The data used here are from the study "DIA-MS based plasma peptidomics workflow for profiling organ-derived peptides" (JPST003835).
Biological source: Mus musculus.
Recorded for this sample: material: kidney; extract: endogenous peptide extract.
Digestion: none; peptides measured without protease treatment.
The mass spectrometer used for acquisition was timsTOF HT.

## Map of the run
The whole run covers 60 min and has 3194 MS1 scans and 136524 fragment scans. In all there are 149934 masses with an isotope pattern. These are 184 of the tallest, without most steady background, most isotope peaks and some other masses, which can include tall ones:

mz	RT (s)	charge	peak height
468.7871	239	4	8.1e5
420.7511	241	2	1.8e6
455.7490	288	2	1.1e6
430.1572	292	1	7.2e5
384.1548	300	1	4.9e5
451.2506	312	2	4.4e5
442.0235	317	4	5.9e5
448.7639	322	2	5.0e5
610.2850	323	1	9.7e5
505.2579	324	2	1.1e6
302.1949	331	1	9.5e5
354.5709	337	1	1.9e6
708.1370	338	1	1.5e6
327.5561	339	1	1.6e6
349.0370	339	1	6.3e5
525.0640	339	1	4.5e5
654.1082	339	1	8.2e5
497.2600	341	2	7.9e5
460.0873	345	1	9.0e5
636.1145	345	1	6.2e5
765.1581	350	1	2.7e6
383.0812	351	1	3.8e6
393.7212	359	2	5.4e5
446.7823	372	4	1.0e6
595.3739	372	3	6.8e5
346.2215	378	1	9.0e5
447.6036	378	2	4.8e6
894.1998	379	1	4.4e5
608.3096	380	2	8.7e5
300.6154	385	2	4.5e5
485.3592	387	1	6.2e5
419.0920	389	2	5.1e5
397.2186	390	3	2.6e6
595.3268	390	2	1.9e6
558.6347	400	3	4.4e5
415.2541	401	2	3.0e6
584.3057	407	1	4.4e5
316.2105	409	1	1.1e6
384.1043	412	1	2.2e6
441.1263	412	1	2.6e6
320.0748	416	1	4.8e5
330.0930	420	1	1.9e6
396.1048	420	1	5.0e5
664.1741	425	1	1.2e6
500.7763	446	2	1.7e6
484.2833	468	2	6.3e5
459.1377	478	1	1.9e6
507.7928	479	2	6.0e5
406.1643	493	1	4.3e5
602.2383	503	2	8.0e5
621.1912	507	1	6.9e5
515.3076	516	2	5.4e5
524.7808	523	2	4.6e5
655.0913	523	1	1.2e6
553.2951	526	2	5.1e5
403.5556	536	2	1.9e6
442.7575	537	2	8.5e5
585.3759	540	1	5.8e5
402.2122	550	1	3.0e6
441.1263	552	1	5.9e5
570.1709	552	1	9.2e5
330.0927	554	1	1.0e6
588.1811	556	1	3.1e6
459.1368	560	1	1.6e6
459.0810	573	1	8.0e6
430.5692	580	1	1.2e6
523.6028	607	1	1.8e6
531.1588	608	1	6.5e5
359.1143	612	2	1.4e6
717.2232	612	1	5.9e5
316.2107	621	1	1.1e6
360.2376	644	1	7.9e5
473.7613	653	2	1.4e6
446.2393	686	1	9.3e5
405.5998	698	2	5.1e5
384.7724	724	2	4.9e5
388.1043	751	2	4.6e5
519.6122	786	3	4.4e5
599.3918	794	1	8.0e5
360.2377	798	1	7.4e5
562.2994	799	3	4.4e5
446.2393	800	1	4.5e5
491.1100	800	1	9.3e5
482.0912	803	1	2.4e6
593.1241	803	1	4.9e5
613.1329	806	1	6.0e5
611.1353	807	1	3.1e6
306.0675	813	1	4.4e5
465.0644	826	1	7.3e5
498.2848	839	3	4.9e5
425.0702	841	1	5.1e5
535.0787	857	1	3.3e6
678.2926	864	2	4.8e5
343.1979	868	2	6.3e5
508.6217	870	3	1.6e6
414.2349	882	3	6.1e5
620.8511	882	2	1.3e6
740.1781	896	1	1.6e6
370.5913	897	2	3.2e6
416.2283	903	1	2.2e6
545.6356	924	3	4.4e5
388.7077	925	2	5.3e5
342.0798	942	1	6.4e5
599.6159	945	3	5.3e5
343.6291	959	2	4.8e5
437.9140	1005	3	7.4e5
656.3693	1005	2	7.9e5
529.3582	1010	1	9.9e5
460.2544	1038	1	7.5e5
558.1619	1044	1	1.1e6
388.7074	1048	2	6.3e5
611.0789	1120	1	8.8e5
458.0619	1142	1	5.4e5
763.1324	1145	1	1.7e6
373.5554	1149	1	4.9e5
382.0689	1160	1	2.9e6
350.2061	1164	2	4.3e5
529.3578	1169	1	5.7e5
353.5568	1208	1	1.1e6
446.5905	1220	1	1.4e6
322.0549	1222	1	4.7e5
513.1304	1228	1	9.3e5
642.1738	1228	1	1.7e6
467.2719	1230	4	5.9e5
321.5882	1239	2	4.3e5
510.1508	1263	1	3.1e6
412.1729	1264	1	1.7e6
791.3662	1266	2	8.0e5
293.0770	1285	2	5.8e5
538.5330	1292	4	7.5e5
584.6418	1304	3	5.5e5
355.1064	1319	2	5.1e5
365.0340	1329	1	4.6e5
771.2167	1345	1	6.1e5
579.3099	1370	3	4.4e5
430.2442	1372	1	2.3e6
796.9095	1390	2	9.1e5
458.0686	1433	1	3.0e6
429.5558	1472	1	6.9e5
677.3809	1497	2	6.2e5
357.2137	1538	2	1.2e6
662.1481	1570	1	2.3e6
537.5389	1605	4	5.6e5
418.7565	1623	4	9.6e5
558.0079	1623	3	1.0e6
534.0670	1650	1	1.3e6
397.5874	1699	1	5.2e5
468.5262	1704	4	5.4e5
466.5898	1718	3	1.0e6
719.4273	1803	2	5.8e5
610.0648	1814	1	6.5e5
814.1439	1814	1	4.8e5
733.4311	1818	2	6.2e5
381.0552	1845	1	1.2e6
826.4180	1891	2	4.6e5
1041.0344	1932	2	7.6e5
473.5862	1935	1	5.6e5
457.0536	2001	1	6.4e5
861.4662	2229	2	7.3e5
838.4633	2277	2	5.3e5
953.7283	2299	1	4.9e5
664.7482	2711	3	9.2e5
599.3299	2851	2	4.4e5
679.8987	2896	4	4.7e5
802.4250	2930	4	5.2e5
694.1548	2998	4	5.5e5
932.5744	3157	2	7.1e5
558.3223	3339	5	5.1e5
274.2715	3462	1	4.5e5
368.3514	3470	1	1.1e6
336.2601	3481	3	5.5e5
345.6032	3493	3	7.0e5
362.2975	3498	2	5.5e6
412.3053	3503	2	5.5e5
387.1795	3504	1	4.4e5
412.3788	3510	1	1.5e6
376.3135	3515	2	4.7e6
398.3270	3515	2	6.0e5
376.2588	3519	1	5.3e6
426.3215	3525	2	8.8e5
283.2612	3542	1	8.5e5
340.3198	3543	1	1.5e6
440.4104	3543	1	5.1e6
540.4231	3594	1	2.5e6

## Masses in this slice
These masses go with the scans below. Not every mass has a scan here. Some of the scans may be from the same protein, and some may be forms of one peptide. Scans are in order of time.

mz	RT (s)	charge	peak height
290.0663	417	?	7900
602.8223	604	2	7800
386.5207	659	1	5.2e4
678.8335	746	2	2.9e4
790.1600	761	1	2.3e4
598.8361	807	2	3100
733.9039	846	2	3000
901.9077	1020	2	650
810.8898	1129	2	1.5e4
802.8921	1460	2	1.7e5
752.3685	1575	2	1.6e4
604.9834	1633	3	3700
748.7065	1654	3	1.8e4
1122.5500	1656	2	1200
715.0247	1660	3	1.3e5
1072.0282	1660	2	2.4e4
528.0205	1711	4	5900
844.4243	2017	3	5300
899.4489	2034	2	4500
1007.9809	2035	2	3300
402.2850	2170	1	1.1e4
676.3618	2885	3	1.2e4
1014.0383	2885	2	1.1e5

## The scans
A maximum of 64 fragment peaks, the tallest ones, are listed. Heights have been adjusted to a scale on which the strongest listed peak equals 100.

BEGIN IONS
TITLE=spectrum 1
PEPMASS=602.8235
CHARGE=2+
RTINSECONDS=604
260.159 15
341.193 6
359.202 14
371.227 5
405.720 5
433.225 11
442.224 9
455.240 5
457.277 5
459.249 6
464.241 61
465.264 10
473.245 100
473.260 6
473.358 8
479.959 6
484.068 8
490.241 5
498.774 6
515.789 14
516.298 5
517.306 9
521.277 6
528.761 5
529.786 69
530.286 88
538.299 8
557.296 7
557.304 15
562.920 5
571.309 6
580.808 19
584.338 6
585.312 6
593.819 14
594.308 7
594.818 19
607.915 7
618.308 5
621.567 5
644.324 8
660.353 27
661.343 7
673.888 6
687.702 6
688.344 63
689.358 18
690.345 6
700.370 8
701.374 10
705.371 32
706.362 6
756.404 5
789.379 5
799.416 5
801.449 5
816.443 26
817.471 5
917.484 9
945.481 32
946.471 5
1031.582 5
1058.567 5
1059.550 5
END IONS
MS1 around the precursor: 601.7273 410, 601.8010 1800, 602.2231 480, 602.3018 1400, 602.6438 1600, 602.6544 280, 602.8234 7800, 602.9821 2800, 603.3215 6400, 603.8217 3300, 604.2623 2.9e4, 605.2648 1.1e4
Interpretation: RTTPTMKELQ
Match probability: 99%
Ions assigned:
473.245: b8(2+)
530.286: b9(2+) 13C
529.786: b9(2+)
688.344: b6
464.241: b8-H2O(2+)
945.481: b8
660.353: a6
816.443: b7
557.304: b5
260.159: y2
359.202: b3
593.819: precursor-H2O(2+)
917.484: a8
700.370: int(PTMKEL)
594.308: precursor-NH3(2+)
521.277: b9-NH3(2+)
341.193: b3-H2O
371.227: int(KEL)
1058.567: b9
799.416: b7-NH3

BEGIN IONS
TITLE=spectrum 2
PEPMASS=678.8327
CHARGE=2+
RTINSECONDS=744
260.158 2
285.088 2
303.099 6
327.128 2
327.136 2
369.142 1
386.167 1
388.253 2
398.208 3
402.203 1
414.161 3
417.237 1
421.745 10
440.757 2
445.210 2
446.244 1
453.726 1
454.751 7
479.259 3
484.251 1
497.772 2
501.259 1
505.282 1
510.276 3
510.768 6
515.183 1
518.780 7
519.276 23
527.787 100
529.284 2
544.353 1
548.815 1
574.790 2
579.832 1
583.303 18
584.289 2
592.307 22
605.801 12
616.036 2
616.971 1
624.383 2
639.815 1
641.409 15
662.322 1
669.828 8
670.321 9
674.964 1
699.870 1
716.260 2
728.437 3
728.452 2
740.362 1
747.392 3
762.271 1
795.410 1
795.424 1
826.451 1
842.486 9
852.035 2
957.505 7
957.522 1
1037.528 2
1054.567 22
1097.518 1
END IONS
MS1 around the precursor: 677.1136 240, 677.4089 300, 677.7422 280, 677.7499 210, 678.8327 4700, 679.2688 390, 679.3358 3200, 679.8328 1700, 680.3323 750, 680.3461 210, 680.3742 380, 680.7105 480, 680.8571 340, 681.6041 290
Interpretation: [Acetyl]-MEPDNSPRKIQ
Match probability: 99%
Ions assigned:
527.787: y9(2+)
519.276: y9-NH3(2+)
592.307: y10(2+)
1054.567: y9
583.303: y10-H2O(2+)
641.409: y5
605.801: b10(2+)
421.745: y7(2+)
670.321: precursor-NH3(2+)
842.486: y7
669.828: precursor-H2O(2+)
518.780: y9-H2O(2+)
957.505: y8
303.099: b2
414.161: int(PDNS)
728.437: y6
479.259: y8(2+)
327.128: int(PDN)
260.158: y2
716.260: b6
624.383: y5-NH3
1037.528: y9-NH3
388.253: y3
285.088: b2-H2O
544.353: y4
1097.518: b9
515.183: b4

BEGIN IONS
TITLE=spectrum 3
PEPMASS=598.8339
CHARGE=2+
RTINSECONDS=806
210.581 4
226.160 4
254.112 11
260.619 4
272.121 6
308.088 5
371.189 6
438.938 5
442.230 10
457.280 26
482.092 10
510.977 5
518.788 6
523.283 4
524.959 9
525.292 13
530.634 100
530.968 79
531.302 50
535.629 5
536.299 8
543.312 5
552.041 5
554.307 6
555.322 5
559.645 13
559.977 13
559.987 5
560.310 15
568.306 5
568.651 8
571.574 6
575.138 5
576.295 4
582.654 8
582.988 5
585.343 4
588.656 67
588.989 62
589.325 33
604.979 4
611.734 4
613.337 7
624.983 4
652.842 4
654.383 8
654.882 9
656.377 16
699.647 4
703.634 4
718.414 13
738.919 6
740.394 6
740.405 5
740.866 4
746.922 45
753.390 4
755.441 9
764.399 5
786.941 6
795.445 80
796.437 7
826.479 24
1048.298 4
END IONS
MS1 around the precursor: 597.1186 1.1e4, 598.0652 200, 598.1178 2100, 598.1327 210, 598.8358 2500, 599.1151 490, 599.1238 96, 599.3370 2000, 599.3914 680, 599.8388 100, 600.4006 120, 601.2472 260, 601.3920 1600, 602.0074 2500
Interpretation: SPSVAVAQPKAAA
Match probability: 99%
Ions assigned:
457.280: y5
826.479: y9
656.377: y7
254.112: b3-H2O
442.230: b5
755.441: y8
371.189: b4
740.394: b8
518.788: b11(2+)
272.121: b3
554.307: b12(2+)
568.306: y6-NH3
555.322: y12(2+)
523.283: b6-H2O
585.343: y6

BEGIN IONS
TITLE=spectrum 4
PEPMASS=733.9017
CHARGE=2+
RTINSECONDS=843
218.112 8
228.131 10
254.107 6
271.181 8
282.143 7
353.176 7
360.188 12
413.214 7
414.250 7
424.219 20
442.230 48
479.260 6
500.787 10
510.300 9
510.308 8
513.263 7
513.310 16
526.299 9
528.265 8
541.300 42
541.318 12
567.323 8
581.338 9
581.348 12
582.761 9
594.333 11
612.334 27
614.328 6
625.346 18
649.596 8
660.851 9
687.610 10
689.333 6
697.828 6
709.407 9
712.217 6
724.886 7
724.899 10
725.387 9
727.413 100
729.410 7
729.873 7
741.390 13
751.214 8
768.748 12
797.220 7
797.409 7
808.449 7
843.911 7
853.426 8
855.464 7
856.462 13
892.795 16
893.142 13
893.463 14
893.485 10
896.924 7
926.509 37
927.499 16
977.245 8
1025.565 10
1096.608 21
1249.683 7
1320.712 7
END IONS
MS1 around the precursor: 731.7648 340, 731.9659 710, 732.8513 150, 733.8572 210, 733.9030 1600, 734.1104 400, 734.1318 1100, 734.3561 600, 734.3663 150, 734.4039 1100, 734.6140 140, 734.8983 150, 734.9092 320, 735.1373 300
Against scan 3, this peptide measures about 270.14 Da heavier. Shared peaks include scan 3's b5. Moved by the same mass: that scan's y5 to 727.413 (y8 here), y6 to 855.464 (y9 here), y7 to 926.509 (y10 here), y8 to 1025.565 (y11 here), y9 to 1096.608 (y12 here).
Interpretation: SPSVAVAQPKAAAAAQ
Match probability: 99%
Ions assigned:
727.413: y8
442.230: b5
541.300: b6
926.509: y10
612.334: b7
1096.608: y12
424.219: b5-H2O
625.346: b14(2+)
360.188: y4
594.333: b7-H2O
1025.565: y11
724.899: precursor-H2O(2+)
725.387: precursor-NH3(2+)
510.300: int(PKAAAA)
218.112: y2
1249.683: b14
353.176: b4-H2O
1320.712: b15
855.464: y9

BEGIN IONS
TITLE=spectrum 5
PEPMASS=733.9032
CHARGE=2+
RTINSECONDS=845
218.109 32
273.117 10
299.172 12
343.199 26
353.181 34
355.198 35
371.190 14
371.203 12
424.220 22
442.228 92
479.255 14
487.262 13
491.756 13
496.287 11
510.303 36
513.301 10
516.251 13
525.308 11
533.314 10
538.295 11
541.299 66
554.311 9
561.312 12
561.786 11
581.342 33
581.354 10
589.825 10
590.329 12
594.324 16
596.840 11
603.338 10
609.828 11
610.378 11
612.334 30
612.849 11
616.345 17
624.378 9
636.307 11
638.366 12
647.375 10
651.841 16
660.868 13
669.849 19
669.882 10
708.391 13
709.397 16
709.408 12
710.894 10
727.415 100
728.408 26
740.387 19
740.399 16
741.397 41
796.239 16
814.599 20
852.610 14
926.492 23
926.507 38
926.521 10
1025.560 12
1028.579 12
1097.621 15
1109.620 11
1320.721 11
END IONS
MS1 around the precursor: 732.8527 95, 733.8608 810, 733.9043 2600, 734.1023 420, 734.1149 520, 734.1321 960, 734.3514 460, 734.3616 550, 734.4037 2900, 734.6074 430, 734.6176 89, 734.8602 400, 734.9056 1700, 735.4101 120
The same precursor as scan 4 and at about the same time. The peaks in common include scan 4's b5, b6, b7, b15, y8, y10 and y11.
Interpretation: SPSVAVAQPKAAAAAQ
Match probability: 99%
Ions assigned:
727.415: y8
442.228: b5
541.299: b6
926.507: y10
510.303: int(PKAAAA)
355.198: int(PSVA)
353.181: b4-H2O
612.334: b7
343.199: a4
424.220: b5-H2O
616.345: b14-H2O(2+)
740.399: b8
594.324: b7-H2O
371.190: b4
660.868: b15(2+)
299.172: int(VAQ)
590.329: b13(2+) 13C
1025.560: y11
1320.721: b15
513.301: y11(2+)
589.825: b13(2+)
554.311: b12(2+)

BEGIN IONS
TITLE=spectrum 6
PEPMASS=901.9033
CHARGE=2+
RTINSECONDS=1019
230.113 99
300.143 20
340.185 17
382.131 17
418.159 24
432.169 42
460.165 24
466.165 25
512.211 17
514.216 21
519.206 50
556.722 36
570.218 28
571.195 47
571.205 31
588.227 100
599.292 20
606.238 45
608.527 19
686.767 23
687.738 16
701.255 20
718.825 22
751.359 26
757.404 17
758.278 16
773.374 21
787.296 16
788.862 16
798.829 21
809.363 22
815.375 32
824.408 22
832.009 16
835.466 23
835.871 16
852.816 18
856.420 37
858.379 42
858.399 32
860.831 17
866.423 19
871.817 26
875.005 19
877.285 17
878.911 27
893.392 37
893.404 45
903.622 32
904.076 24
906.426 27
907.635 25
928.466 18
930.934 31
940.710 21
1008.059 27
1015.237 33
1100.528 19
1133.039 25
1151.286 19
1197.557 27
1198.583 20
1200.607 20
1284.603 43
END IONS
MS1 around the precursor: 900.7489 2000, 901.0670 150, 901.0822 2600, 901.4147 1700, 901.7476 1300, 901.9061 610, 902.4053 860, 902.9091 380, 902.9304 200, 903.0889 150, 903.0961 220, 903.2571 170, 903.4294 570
Interpretation: TSDQSSPEIDEDRIPN
Match probability: 90%
Ions assigned:
588.227: b6-H2O
230.113: y2
519.206: b5
606.238: b6
1284.603: y11
432.169: b4
893.392: precursor-NH3(2+)
858.399: y7
1197.557: y10
418.159: int(SDQS)
599.292: y10(2+)
1100.528: y9
340.185: int(PEI)
835.871: b15(2+)

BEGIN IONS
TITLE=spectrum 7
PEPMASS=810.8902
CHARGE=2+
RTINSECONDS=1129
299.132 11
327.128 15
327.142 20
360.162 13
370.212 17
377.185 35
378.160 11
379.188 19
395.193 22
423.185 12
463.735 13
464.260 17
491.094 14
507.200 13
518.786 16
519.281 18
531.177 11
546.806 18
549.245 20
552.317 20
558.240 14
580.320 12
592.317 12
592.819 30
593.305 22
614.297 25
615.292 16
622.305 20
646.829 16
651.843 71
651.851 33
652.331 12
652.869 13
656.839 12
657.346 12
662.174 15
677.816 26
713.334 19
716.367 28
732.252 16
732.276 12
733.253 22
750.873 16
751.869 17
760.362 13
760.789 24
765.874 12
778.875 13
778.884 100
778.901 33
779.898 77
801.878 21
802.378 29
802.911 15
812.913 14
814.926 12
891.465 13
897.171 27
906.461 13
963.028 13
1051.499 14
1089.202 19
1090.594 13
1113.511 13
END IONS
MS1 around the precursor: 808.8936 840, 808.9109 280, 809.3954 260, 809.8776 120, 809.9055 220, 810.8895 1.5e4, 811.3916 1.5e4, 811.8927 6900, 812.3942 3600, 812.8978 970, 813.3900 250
Interpretation: [Acetyl]-M[Oxidation]EPDNSPRKIQFT
Match probability: 99%
Ions assigned:
651.843: y11(2+)
377.185: y3-H2O
802.378: precursor-NH3(2+)
716.367: y12(2+)
395.193: y3
801.878: precursor-H2O(2+)
732.252: b6
327.128: int(PDN)
1090.594: y9
1113.511: b9
531.177: b4

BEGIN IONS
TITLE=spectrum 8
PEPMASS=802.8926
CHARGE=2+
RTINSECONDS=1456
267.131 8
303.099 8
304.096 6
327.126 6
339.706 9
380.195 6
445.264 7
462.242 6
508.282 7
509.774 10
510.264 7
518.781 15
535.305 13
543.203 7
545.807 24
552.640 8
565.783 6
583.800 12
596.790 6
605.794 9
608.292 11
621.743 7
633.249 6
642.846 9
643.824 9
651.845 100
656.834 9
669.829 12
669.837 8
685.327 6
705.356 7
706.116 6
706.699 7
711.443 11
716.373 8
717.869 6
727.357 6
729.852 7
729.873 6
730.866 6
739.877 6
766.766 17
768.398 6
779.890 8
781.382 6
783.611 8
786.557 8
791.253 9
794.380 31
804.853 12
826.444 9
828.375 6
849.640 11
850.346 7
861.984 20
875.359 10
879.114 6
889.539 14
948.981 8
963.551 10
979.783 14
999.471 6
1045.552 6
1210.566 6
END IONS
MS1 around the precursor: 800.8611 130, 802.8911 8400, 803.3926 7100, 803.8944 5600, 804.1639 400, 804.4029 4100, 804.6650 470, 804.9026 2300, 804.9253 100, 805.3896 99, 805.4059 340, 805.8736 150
Against scan 2, this peptide measures about 248.12 Da heavier. Shared peaks include that scan's b2 and b10(2+). Moved by the same mass, divided by the ion's charge: scan 2's y2 to 508.282 (y4 here), y5 to 889.539 (y7 here), y7(2+) to 545.807 (y9(2+) here), y9(2+) to 651.845 (y11(2+) here), y10(2+) to 716.373 (y12(2+) here).
Interpretation: [Acetyl]-MEPDNSPRKIQFT
Match probability: 99%
Ions assigned:
651.845: y11(2+)
794.380: precursor-NH3(2+)
545.807: y9(2+)
889.539: y7
669.829: b11(2+)
642.846: y11-H2O(2+)
605.794: b10(2+)
303.099: b2
267.131: y2
716.373: y12(2+)
508.282: y4
445.264: y7(2+)
596.790: b10-H2O(2+)
1210.566: b10

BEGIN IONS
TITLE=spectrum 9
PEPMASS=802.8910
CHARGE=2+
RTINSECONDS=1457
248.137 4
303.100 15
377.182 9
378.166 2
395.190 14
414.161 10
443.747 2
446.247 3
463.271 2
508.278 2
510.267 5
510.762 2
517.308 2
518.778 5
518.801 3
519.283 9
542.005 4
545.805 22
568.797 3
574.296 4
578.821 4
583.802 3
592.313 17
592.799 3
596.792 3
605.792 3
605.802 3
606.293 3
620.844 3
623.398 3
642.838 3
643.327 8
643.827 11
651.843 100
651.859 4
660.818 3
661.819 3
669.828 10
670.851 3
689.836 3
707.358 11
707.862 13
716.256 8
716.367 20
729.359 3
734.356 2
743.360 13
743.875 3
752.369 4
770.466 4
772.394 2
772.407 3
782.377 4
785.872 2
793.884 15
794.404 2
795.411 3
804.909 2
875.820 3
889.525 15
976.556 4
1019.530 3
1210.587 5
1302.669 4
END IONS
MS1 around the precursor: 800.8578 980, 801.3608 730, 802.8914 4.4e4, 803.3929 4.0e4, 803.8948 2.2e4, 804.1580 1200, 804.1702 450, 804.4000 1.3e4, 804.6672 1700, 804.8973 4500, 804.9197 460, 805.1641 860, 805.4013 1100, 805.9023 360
Same precursor as scan 8 and at about the same time. Recurring here: scan 8's b10, b10(2+), b11(2+), y4, y7, y9(2+), y11(2+) and y12(2+).
Interpretation: [Acetyl]-MEPDNSPRKIQFT
Match probability: 99%
Ions assigned:
651.843: y11(2+)
545.805: y9(2+)
716.367: y12(2+)
793.884: precursor-H2O(2+)
889.525: y7
303.100: b2
395.190: y3
707.862: y12-H2O(2+) 13C
743.360: b12(2+)
707.358: y12-H2O(2+)
643.827: y11-NH3(2+) 13C
414.161: int(PDNS)
669.828: b11(2+)
377.182: y3-H2O
643.327: y11-NH3(2+)
716.256: b6
1210.587: b10
770.466: int(PRKIQF)
1302.669: y11
976.556: y8
596.792: b10-H2O(2+)
605.802: b10(2+)
623.398: int(PRKIQ)
642.838: y11-H2O(2+)
660.818: b11-H2O(2+)
734.356: b12-H2O(2+)
508.278: y4
378.166: y3-NH3

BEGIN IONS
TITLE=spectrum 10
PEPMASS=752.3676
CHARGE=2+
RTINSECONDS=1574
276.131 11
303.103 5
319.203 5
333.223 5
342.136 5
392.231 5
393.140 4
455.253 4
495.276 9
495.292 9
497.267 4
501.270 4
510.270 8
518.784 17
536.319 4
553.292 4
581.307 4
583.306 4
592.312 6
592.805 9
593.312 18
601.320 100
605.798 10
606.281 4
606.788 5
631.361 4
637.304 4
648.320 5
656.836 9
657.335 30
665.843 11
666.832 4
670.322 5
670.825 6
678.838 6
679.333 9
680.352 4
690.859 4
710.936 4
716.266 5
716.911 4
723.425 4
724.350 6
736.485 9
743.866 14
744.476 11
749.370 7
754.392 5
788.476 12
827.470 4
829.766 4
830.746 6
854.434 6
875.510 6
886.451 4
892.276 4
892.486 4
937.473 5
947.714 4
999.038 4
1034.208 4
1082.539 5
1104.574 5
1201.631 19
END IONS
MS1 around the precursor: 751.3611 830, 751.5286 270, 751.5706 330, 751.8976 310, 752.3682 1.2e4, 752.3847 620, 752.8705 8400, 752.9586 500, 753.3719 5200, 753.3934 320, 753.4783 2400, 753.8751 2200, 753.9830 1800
Against scan 9, this peptide measures about 101.05 Da lighter. Recurring here: scan 9's b2, b6 and b10(2+). Shifted by that mass, divided by the ion's charge: scan 9's y7 to 788.476 (y6 here), y8 to 875.510 (y7 here), y9(2+) to 495.276 (y8(2+) here), y11 to 1201.631 (y10 here), y11(2+) to 601.320 (y10(2+) here).
Interpretation: [Acetyl]-MEPDNSPRKIQF
Match probability: 99%
Ions assigned:
601.320: y10(2+)
657.335: y11-NH3(2+)
1201.631: y10
788.476: y6
665.843: y11(2+)
605.798: b10(2+)
495.276: y8(2+)
656.836: y11-H2O(2+)
592.805: y10-NH3(2+)
592.312: y10-H2O(2+)
875.510: y7
1104.574: y9
303.103: b2
716.266: b6

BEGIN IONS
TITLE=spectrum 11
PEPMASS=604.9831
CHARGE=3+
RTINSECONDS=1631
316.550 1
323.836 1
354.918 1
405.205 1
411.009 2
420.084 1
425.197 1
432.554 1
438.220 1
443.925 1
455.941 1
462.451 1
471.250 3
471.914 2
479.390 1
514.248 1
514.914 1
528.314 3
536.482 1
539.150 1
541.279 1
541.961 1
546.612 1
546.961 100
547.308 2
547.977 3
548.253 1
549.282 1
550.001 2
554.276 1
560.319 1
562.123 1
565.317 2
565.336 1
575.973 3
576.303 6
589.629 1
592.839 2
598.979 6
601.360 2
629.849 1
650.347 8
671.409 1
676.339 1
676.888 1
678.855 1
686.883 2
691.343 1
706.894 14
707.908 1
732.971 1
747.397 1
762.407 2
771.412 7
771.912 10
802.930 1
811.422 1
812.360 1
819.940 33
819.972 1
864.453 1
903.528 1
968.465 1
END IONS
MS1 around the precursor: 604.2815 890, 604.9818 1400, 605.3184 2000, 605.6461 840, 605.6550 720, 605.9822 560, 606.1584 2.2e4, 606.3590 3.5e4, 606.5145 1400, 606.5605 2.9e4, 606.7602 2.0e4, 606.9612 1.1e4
Interpretation: SSPEIDEDRIPNSLLK
Match probability: 90%
Ions assigned:
546.961: y14(3+)
819.940: y14(2+)
706.894: y12(2+)
771.912: y13(2+) 13C
650.347: y11(2+)
771.412: y13(2+)
598.979: precursor-H2O(3+)
575.973: y15(3+)
528.314: y9(2+)
592.839: y10(2+)
762.407: y13-H2O(2+)
671.409: y6
514.248: b5
811.422: y14-NH3(2+)

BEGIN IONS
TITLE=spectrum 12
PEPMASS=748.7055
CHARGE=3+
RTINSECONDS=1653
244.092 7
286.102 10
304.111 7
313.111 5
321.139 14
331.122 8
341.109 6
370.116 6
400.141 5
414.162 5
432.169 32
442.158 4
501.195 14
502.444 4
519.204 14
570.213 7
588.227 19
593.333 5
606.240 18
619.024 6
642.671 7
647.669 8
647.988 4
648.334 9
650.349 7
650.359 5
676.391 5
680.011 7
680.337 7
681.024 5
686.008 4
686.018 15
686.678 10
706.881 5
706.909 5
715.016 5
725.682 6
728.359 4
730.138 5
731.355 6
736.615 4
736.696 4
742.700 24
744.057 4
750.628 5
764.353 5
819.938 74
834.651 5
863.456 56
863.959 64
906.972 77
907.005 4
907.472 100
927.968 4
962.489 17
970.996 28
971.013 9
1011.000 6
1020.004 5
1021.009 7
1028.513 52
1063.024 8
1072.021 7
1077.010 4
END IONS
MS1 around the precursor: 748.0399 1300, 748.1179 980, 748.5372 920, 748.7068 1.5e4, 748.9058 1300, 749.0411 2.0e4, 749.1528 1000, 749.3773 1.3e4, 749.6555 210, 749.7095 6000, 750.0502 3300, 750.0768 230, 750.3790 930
Compared with scan 11, this peptide measures about 431.17 Da heavier. The peaks in common include scan 11's y11(2+), y12(2+) and y14(2+).
Interpretation: TSDQSSPEIDEDRIPNSLLK
Match probability: 90%
Ions assigned:
907.472: y16(2+) 13C
906.972: y16(2+)
819.938: y14(2+)
863.959: y15(2+) 13C
863.456: y15(2+)
1028.513: y18(2+)
432.169: b4
970.996: y17(2+)
742.700: precursor-H2O(3+)
588.227: b6-H2O
606.240: b6
962.489: y17-NH3(2+)
519.204: b5
501.195: b5-H2O
286.102: b3-H2O
331.122: int(SDQ)
647.669: y17(3+)
1063.024: y19-H2O(2+)
304.111: b3
1072.021: y19(2+)
650.349: y11(2+)
244.092: int(DQ)
706.881: y12(2+)
414.162: b4-H2O
1020.004: y18-NH3(2+)
686.008: y18(3+)

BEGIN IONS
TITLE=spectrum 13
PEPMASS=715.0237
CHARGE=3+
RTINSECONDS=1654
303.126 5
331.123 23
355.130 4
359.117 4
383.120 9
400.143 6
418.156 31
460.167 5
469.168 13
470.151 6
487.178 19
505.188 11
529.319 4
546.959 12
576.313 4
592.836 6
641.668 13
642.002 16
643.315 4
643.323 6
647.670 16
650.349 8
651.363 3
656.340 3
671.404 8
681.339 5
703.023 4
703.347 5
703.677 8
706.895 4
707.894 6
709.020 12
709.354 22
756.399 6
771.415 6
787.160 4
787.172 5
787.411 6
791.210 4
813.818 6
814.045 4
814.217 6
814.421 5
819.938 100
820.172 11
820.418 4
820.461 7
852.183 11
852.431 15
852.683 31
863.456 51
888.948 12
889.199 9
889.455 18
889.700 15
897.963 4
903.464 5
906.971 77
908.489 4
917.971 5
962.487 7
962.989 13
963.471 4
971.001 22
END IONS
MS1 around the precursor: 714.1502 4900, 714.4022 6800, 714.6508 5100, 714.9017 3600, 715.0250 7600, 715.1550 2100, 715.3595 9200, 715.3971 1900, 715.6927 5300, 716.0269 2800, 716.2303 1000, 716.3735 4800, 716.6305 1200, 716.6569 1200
Relative to scan 12, this peptide measures about 101.05 Da lighter. Shared peaks include that scan's y11(2+), y12(2+), y14(2+), y15(2+), y16(2+), y17(2+) and y17(3+). Moved by the same mass: that scan's b4 to 331.123 (b3 here), b5 to 418.156 (b4 here), b6 to 505.188 (b5 here).
Interpretation: SDQSSPEIDEDRIPNSLLK
Match probability: 99%
Ions assigned:
819.938: y14(2+)
906.971: y16(2+)
863.456: y15(2+)
418.156: b4
331.123: b3
971.001: y17(2+)
709.354: precursor-NH3(3+)
487.178: b5-H2O
647.670: y17(3+)
962.989: y17-NH3(2+) 13C
709.020: precursor-H2O(3+)
505.188: b5
650.349: y11(2+)
671.404: y6
962.487: y17-NH3(2+)
771.415: y13(2+)
400.143: b4-H2O
592.836: y10(2+)
303.126: a3
706.895: y12(2+)
897.963: y16-H2O(2+)

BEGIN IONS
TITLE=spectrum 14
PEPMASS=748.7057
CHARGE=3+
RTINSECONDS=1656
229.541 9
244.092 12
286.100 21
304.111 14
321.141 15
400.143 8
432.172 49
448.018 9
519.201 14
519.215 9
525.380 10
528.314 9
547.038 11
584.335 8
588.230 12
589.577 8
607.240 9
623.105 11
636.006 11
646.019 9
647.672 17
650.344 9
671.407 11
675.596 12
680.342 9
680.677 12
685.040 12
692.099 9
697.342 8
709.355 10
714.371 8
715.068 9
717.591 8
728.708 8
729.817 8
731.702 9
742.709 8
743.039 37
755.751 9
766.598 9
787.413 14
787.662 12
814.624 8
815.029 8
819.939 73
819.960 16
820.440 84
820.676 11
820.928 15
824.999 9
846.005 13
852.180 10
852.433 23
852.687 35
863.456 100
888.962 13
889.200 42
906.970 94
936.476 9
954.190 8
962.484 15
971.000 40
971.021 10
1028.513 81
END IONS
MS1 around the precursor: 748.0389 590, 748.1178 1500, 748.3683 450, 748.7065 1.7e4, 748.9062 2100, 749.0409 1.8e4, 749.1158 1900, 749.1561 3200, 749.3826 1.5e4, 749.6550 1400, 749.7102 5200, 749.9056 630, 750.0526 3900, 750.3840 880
The same precursor as scan 12 and at about the same time. The peaks in common include scan 12's b5, y11(2+), y14(2+), y15(2+), y16(2+), y17(2+), y17(3+) and y18(2+).
Interpretation: TSDQSSPEIDEDRIPNSLLK
Match probability: 90%
Ions assigned:
863.456: y15(2+)
906.970: y16(2+)
820.440: y14(2+) 13C
1028.513: y18(2+)
819.939: y14(2+)
432.172: b4
971.000: y17(2+)
286.100: b3-H2O
647.672: y17(3+)
962.484: y17-NH3(2+)
304.111: b3
519.201: b5
244.092: int(DQ)
588.230: b6-H2O
671.407: y6
650.344: y11(2+)
528.314: y9(2+)

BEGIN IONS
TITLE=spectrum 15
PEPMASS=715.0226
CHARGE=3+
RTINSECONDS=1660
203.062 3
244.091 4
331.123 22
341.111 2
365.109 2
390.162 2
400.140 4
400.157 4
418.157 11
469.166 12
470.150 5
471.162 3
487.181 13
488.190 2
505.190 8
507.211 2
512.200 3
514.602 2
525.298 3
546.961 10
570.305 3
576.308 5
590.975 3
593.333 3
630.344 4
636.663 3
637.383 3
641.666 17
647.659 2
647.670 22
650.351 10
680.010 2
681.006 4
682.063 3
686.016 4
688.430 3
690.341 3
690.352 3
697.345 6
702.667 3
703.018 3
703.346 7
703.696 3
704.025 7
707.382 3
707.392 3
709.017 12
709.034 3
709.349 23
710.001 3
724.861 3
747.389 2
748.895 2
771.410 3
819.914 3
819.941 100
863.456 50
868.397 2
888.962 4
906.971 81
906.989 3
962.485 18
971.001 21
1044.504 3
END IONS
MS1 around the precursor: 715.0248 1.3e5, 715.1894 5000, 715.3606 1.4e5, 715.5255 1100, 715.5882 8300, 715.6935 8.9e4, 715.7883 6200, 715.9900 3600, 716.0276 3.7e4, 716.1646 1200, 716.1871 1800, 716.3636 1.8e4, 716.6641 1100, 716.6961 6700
The same precursor as scan 13 and at about the same time. Recurring here: scan 13's b5, y11(2+), y13(2+), y14(2+), y15(2+), y16(2+), y17(2+) and y17(3+).
Interpretation: SDQSSPEIDEDRIPNSLLK
Match probability: 90%
Ions assigned:
819.941: y14(2+)
906.971: y16(2+)
863.456: y15(2+)
709.349: precursor-NH3(3+)
331.123: b3
647.670: y17(3+)
971.001: y17(2+)
962.485: y17-NH3(2+)
487.181: b5-H2O
709.017: precursor-H2O(3+)
418.157: b4
650.351: y11(2+)
505.190: b5
244.091: int(DQ)
686.016: y18(3+)
771.410: y13(2+)
390.162: a4

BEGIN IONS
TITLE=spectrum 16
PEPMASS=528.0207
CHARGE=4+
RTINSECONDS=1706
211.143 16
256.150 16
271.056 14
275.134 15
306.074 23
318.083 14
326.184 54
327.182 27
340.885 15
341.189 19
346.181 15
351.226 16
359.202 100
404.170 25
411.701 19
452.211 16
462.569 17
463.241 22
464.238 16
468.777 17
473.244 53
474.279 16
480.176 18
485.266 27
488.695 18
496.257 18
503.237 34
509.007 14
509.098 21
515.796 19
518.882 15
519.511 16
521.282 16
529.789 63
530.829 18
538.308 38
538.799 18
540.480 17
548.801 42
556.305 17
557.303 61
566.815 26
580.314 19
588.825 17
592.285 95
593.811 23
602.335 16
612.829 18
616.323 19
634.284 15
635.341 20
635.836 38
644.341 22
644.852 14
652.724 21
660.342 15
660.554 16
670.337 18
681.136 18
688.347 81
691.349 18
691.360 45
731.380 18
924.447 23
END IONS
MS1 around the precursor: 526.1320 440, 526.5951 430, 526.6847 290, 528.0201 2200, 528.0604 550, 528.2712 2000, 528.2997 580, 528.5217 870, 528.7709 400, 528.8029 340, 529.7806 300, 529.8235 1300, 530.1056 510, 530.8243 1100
Relative to scan 1, the neutral mass is about 904.42 Da heavier. Shared peaks include scan 1's b3, b5, b6, b8(2+) and b9(2+).
Interpretation: RTTPTMKELQTMVEHHLG
Match probability: 99%
Ions assigned:
359.202: b3
592.285: y5
688.347: b6
529.789: b9(2+)
557.303: b5
326.184: y3
473.244: b8(2+)
635.836: b11-NH3(2+)
503.237: int(VEHH)
404.170: int(EHH)
593.811: b10(2+)
463.241: y4
644.341: b11(2+)
635.341: b11-H2O(2+)
341.189: b3-H2O
411.701: y7(2+)
670.337: b6-H2O
691.349: y6
521.282: b9-NH3(2+)
464.238: b8-H2O(2+)
346.181: y6(2+)

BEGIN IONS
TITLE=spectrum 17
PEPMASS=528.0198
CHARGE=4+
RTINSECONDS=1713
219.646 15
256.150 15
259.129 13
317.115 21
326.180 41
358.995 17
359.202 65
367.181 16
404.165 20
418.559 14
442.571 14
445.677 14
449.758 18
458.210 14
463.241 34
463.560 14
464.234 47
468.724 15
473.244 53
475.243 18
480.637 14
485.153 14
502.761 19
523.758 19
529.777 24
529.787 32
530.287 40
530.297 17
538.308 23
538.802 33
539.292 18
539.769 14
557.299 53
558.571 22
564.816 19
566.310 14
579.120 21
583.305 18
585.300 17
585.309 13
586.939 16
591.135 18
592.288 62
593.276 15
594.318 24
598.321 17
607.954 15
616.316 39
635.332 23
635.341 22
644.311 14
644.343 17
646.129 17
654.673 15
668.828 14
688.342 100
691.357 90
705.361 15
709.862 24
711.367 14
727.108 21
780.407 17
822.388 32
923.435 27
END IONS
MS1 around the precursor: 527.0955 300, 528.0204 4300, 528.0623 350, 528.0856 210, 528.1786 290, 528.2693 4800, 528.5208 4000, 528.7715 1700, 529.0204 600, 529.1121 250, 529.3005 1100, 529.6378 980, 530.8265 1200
Same precursor as scan 16 and at about the same time. Recurring here: that scan's b6, b8(2+), b9(2+), b11(2+), y3, y4, y5 and y6.
Interpretation: RTTPTMKELQTMVEHHLG
Match probability: 99%
Ions assigned:
688.342: b6
691.357: y6
359.202: b3
592.288: y5
473.244: b8(2+)
557.299: b5
464.234: b8-H2O(2+)
326.180: y3
530.287: b9(2+) 13C
463.241: y4
529.787: b9(2+)
822.388: y7
923.435: y8
709.862: b12(2+)
635.332: b11-H2O(2+)
404.165: int(EHH)
523.758: precursor-NH3(4+)
539.292: b5-H2O
585.300: b10-NH3(2+)
644.343: b11(2+)
711.367: y12(2+)

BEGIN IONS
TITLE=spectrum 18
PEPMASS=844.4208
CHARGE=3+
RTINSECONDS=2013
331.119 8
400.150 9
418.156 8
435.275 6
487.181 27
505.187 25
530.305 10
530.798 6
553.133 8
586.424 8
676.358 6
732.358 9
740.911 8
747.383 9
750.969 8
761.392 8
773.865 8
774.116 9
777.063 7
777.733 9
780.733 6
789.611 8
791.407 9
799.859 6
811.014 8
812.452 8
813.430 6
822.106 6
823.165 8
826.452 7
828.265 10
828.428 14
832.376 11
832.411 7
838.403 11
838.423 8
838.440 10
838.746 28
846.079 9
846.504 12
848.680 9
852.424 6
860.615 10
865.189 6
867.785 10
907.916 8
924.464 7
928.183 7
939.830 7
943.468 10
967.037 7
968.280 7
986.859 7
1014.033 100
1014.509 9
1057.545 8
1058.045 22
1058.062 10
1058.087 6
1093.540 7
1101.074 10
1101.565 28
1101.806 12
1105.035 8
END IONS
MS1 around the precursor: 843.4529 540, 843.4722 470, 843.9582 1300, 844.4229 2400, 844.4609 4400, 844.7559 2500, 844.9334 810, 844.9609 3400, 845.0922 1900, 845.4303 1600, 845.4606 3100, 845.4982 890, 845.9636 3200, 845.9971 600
Compared with scan 13, the neutral mass is about 388.19 Da heavier. Shared peaks include that scan's b3, b4 and b5. Moved by the same mass, divided by the ion's charge: scan 13's y14(2+) to 1014.033 (y18(2+) here), y15(2+) to 1057.545 (y19(2+) here), y16(2+) to 1101.074 (y20(2+) here), y17(3+) to 777.063 (y21(3+) here).
Interpretation: SDQSSPEIDEDRIPNSLLKSTLS
Match probability: 60%
Ions assigned:
1014.033: y18(2+)
838.746: precursor-NH3(3+)
487.181: b5-H2O
505.187: b5
530.305: y10(2+)
1101.074: y20(2+)
400.150: b4-H2O
331.119: b3
1057.545: y19(2+)
838.423: precursor-H2O(3+)
418.156: b4
777.063: y21(3+)

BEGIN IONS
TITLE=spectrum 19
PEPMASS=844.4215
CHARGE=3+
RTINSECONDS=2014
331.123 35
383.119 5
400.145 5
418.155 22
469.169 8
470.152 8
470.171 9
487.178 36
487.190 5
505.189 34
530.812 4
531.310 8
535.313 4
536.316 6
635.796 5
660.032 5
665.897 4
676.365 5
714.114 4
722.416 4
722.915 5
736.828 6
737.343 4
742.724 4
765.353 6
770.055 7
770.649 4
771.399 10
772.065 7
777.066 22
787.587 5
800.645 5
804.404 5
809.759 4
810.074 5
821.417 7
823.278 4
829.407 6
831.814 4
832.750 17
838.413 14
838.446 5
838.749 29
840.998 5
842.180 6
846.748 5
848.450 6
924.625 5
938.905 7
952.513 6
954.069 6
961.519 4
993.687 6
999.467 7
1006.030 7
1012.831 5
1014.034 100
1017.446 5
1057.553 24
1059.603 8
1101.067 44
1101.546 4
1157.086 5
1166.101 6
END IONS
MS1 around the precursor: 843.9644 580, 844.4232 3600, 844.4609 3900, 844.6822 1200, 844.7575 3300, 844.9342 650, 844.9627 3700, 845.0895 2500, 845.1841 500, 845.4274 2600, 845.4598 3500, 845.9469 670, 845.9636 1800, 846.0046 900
Against scan 13, the neutral mass is about 388.19 Da heavier. Recurring here: scan 13's b3, b4 and b5. Shifted by that mass, divided by the ion's charge: scan 13's y6 to 1059.603 (y10 here), y14(2+) to 1014.034 (y18(2+) here), y15(2+) to 1057.553 (y19(2+) here), y16(2+) to 1101.067 (y20(2+) here), y17(3+) to 777.066 (y21(3+) here).
Interpretation: SDQSSPEIDEDRIPNSLLKSTLS
Match probability: 90%
Ions assigned:
1014.034: y18(2+)
1101.067: y20(2+)
487.178: b5-H2O
331.123: b3
505.189: b5
838.749: precursor-NH3(3+)
1057.553: y19(2+)
418.155: b4
777.066: y21(3+)
838.413: precursor-H2O(3+)
1059.603: y10
736.828: b13(2+)
722.915: y13(2+) 13C
400.145: b4-H2O
722.416: y13(2+)
535.313: y5

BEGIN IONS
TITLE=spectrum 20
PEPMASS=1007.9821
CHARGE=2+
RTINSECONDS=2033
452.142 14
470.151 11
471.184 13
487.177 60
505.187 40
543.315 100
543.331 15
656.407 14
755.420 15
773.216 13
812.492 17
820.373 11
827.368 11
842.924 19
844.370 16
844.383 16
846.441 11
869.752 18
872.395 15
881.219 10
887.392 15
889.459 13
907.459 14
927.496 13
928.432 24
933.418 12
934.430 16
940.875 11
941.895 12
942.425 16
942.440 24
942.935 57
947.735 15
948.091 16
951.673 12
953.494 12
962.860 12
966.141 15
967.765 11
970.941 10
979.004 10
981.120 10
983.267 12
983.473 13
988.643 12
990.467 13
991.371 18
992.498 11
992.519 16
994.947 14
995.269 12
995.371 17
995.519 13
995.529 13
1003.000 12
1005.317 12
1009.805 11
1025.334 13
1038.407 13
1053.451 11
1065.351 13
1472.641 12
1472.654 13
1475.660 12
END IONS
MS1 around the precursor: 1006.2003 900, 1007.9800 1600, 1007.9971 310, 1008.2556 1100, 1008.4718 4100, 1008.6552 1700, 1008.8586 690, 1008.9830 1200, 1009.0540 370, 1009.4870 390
Against scan 13, this peptide measures about 128.10 Da lighter. The peaks in common include that scan's b5. Moved by the same mass, divided by the ion's charge: scan 13's y6 to 543.315 (y5 here), y16(2+) to 842.924 (y15(2+) here).
Interpretation: SDQSSPEIDEDRIPNSLL
Match probability: 90%
Ions assigned:
543.315: y5
487.177: b5-H2O
505.187: b5
942.440: b17(2+)
842.924: y15(2+)
812.492: y7
844.370: b8
656.407: y6
1472.654: b13
933.418: b17-H2O(2+)

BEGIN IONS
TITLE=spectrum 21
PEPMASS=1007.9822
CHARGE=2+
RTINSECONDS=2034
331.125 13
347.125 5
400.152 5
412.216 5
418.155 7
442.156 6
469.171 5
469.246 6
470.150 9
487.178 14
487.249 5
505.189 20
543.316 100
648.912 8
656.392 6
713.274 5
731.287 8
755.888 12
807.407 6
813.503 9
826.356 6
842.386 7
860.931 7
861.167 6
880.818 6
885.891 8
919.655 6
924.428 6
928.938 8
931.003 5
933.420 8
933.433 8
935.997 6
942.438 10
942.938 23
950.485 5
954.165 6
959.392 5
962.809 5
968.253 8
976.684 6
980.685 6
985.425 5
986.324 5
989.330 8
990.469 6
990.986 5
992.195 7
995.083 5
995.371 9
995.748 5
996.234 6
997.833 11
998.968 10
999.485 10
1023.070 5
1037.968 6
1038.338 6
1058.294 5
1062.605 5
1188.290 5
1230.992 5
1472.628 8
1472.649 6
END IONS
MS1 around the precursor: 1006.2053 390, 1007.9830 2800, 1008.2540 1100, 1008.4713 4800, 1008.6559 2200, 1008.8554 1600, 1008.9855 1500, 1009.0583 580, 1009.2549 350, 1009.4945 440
The same precursor as scan 20 and at about the same time. Shared peaks include scan 20's b5, b13, b17(2+), y5 and y6.
Interpretation: SDQSSPEIDEDRIPNSLL
Match probability: 99%
Ions assigned:
543.316: y5
942.938: b17(2+) 13C
505.189: b5
487.178: b5-H2O
331.125: b3
755.888: y13(2+)
942.438: b17(2+)
999.485: precursor-NH3(2+)
998.968: precursor-H2O(2+)
885.891: b16(2+)
731.287: b7
933.433: b17-H2O(2+)
842.386: b15(2+)
418.155: b4
656.392: y6
826.356: b8-H2O
1472.649: b13
400.152: b4-H2O
713.274: b7-H2O
959.392: b9
412.216: int(IPNS)

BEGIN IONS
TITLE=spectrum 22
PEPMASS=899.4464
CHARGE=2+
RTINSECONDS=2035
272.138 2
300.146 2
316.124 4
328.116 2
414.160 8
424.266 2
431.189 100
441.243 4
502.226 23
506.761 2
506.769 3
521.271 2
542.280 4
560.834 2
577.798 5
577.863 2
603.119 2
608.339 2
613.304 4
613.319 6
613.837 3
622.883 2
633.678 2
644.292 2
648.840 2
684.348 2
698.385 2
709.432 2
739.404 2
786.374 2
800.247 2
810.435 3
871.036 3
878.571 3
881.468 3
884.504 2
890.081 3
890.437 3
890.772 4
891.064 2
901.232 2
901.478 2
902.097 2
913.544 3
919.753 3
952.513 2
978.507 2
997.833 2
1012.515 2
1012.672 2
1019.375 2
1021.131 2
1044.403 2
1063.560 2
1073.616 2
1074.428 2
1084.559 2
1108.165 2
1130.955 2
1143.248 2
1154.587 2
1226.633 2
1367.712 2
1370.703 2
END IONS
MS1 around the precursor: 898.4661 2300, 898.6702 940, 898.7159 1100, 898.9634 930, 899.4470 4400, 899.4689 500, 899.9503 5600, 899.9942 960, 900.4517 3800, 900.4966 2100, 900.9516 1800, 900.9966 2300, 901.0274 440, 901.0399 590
Interpretation: [Acetyl]-AASKPIEAAMAAAAAPGSGN
Match probability: 90%
Ions assigned:
431.189: y5
502.226: y6
414.160: y5-NH3
613.319: b13(2+)
577.798: b12(2+)
542.280: b11(2+)
316.124: y4-H2O
613.304: int(PIEAAM)
810.435: b8
881.468: b9
890.437: precursor-H2O(2+)
648.840: b14(2+)
1012.515: b10
1154.587: b12
786.374: y10
684.348: b15(2+)
739.404: b7
506.761: b10(2+)
1367.712: b15

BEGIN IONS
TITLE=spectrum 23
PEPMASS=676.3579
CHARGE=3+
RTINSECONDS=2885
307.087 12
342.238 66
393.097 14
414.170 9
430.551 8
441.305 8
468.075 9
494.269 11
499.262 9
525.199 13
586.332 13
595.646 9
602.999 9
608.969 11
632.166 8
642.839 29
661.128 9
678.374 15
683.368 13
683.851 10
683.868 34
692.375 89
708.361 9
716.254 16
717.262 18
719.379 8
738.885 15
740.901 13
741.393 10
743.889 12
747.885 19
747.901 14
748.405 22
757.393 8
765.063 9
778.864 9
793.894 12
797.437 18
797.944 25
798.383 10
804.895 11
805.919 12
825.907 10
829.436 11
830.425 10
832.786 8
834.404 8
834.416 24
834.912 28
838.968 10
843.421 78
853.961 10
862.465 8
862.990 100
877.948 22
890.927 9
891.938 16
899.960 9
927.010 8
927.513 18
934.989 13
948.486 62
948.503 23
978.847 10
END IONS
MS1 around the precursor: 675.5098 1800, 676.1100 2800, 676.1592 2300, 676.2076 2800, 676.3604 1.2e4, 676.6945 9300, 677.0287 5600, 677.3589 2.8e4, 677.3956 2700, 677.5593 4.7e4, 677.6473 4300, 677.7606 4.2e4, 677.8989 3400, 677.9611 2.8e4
Relative to scan 9, the neutral mass is about 422.28 Da heavier. Shared peaks include that scan's b6. Moved by the same mass, divided by the ion's charge: scan 9's y11(2+) to 862.990 (y15(2+) here), y12(2+) to 927.513 (y16(2+) here).
Interpretation: [Acetyl]-MEPDNSPRKIQFTVPLL
Match probability: 90%
Ions assigned:
862.990: y15(2+)
843.421: b14(2+)
342.238: y3
948.486: b16(2+)
834.912: b14-NH3(2+)
834.416: b14-H2O(2+)
927.513: y16(2+)
716.254: b6
891.938: b15(2+)
793.894: b13(2+)
441.305: y4

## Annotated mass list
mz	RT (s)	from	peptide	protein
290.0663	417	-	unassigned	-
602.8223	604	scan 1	RTTPTMKELQ	Ppp1r1a
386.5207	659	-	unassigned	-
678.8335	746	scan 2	[Acetyl]-MEPDNSPRKIQ	Ppp1r1a
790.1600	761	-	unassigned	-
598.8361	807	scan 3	SPSVAVAQPKAAA	Slc25a12
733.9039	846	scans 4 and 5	SPSVAVAQPKAAAAAQ	Slc25a12
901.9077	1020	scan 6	TSDQSSPEIDEDRIPN	Ppp1r1a
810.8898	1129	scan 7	[Acetyl]-M[Oxidation]EPDNSPRKIQFT	Ppp1r1a
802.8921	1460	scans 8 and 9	[Acetyl]-MEPDNSPRKIQFT	Ppp1r1a
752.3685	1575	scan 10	[Acetyl]-MEPDNSPRKIQF	Ppp1r1a
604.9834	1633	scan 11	SSPEIDEDRIPNSLLK	Ppp1r1a
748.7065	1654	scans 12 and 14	TSDQSSPEIDEDRIPNSLLK	Ppp1r1a
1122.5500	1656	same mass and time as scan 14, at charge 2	TSDQSSPEIDEDRIPNSLLK	Ppp1r1a
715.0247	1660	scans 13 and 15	SDQSSPEIDEDRIPNSLLK	Ppp1r1a
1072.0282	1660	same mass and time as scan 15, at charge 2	SDQSSPEIDEDRIPNSLLK	Ppp1r1a
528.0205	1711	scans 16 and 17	RTTPTMKELQTMVEHHLG	Ppp1r1a
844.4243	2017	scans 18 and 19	SDQSSPEIDEDRIPNSLLKSTLS	Ppp1r1a
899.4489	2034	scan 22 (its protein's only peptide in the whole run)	[Acetyl]-AASKPIEAAMAAAAAPGSGN	Tomm70 (rests on one peptide)
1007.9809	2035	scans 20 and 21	SDQSSPEIDEDRIPNSLL	Ppp1r1a
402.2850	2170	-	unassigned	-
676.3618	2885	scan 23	[Acetyl]-MEPDNSPRKIQFTVPLL	Ppp1r1a
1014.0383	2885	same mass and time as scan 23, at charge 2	[Acetyl]-MEPDNSPRKIQFTVPLL	Ppp1r1a

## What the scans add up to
- Scans 1, 2, 6, 7, 8, 9, 10, 11, 12, 13, 14, 15, 16, 17, 19, 20, 21 and 23: 12 peptides of Protein phosphatase 1 regulatory subunit 1A (Ppp1r1a, Q9ERT9). These scans cover residues 1-17, 42-65 and 76-93 of its 171 residues. Scan 18 may belong here too.
- Scans 3, 4 and 5: 2 peptides of Electrogenic aspartate/glutamate antiporter SLC25A12, mitochondrial (Slc25a12, Q8BH59). These scans cover residues 662-677 of its 677 residues.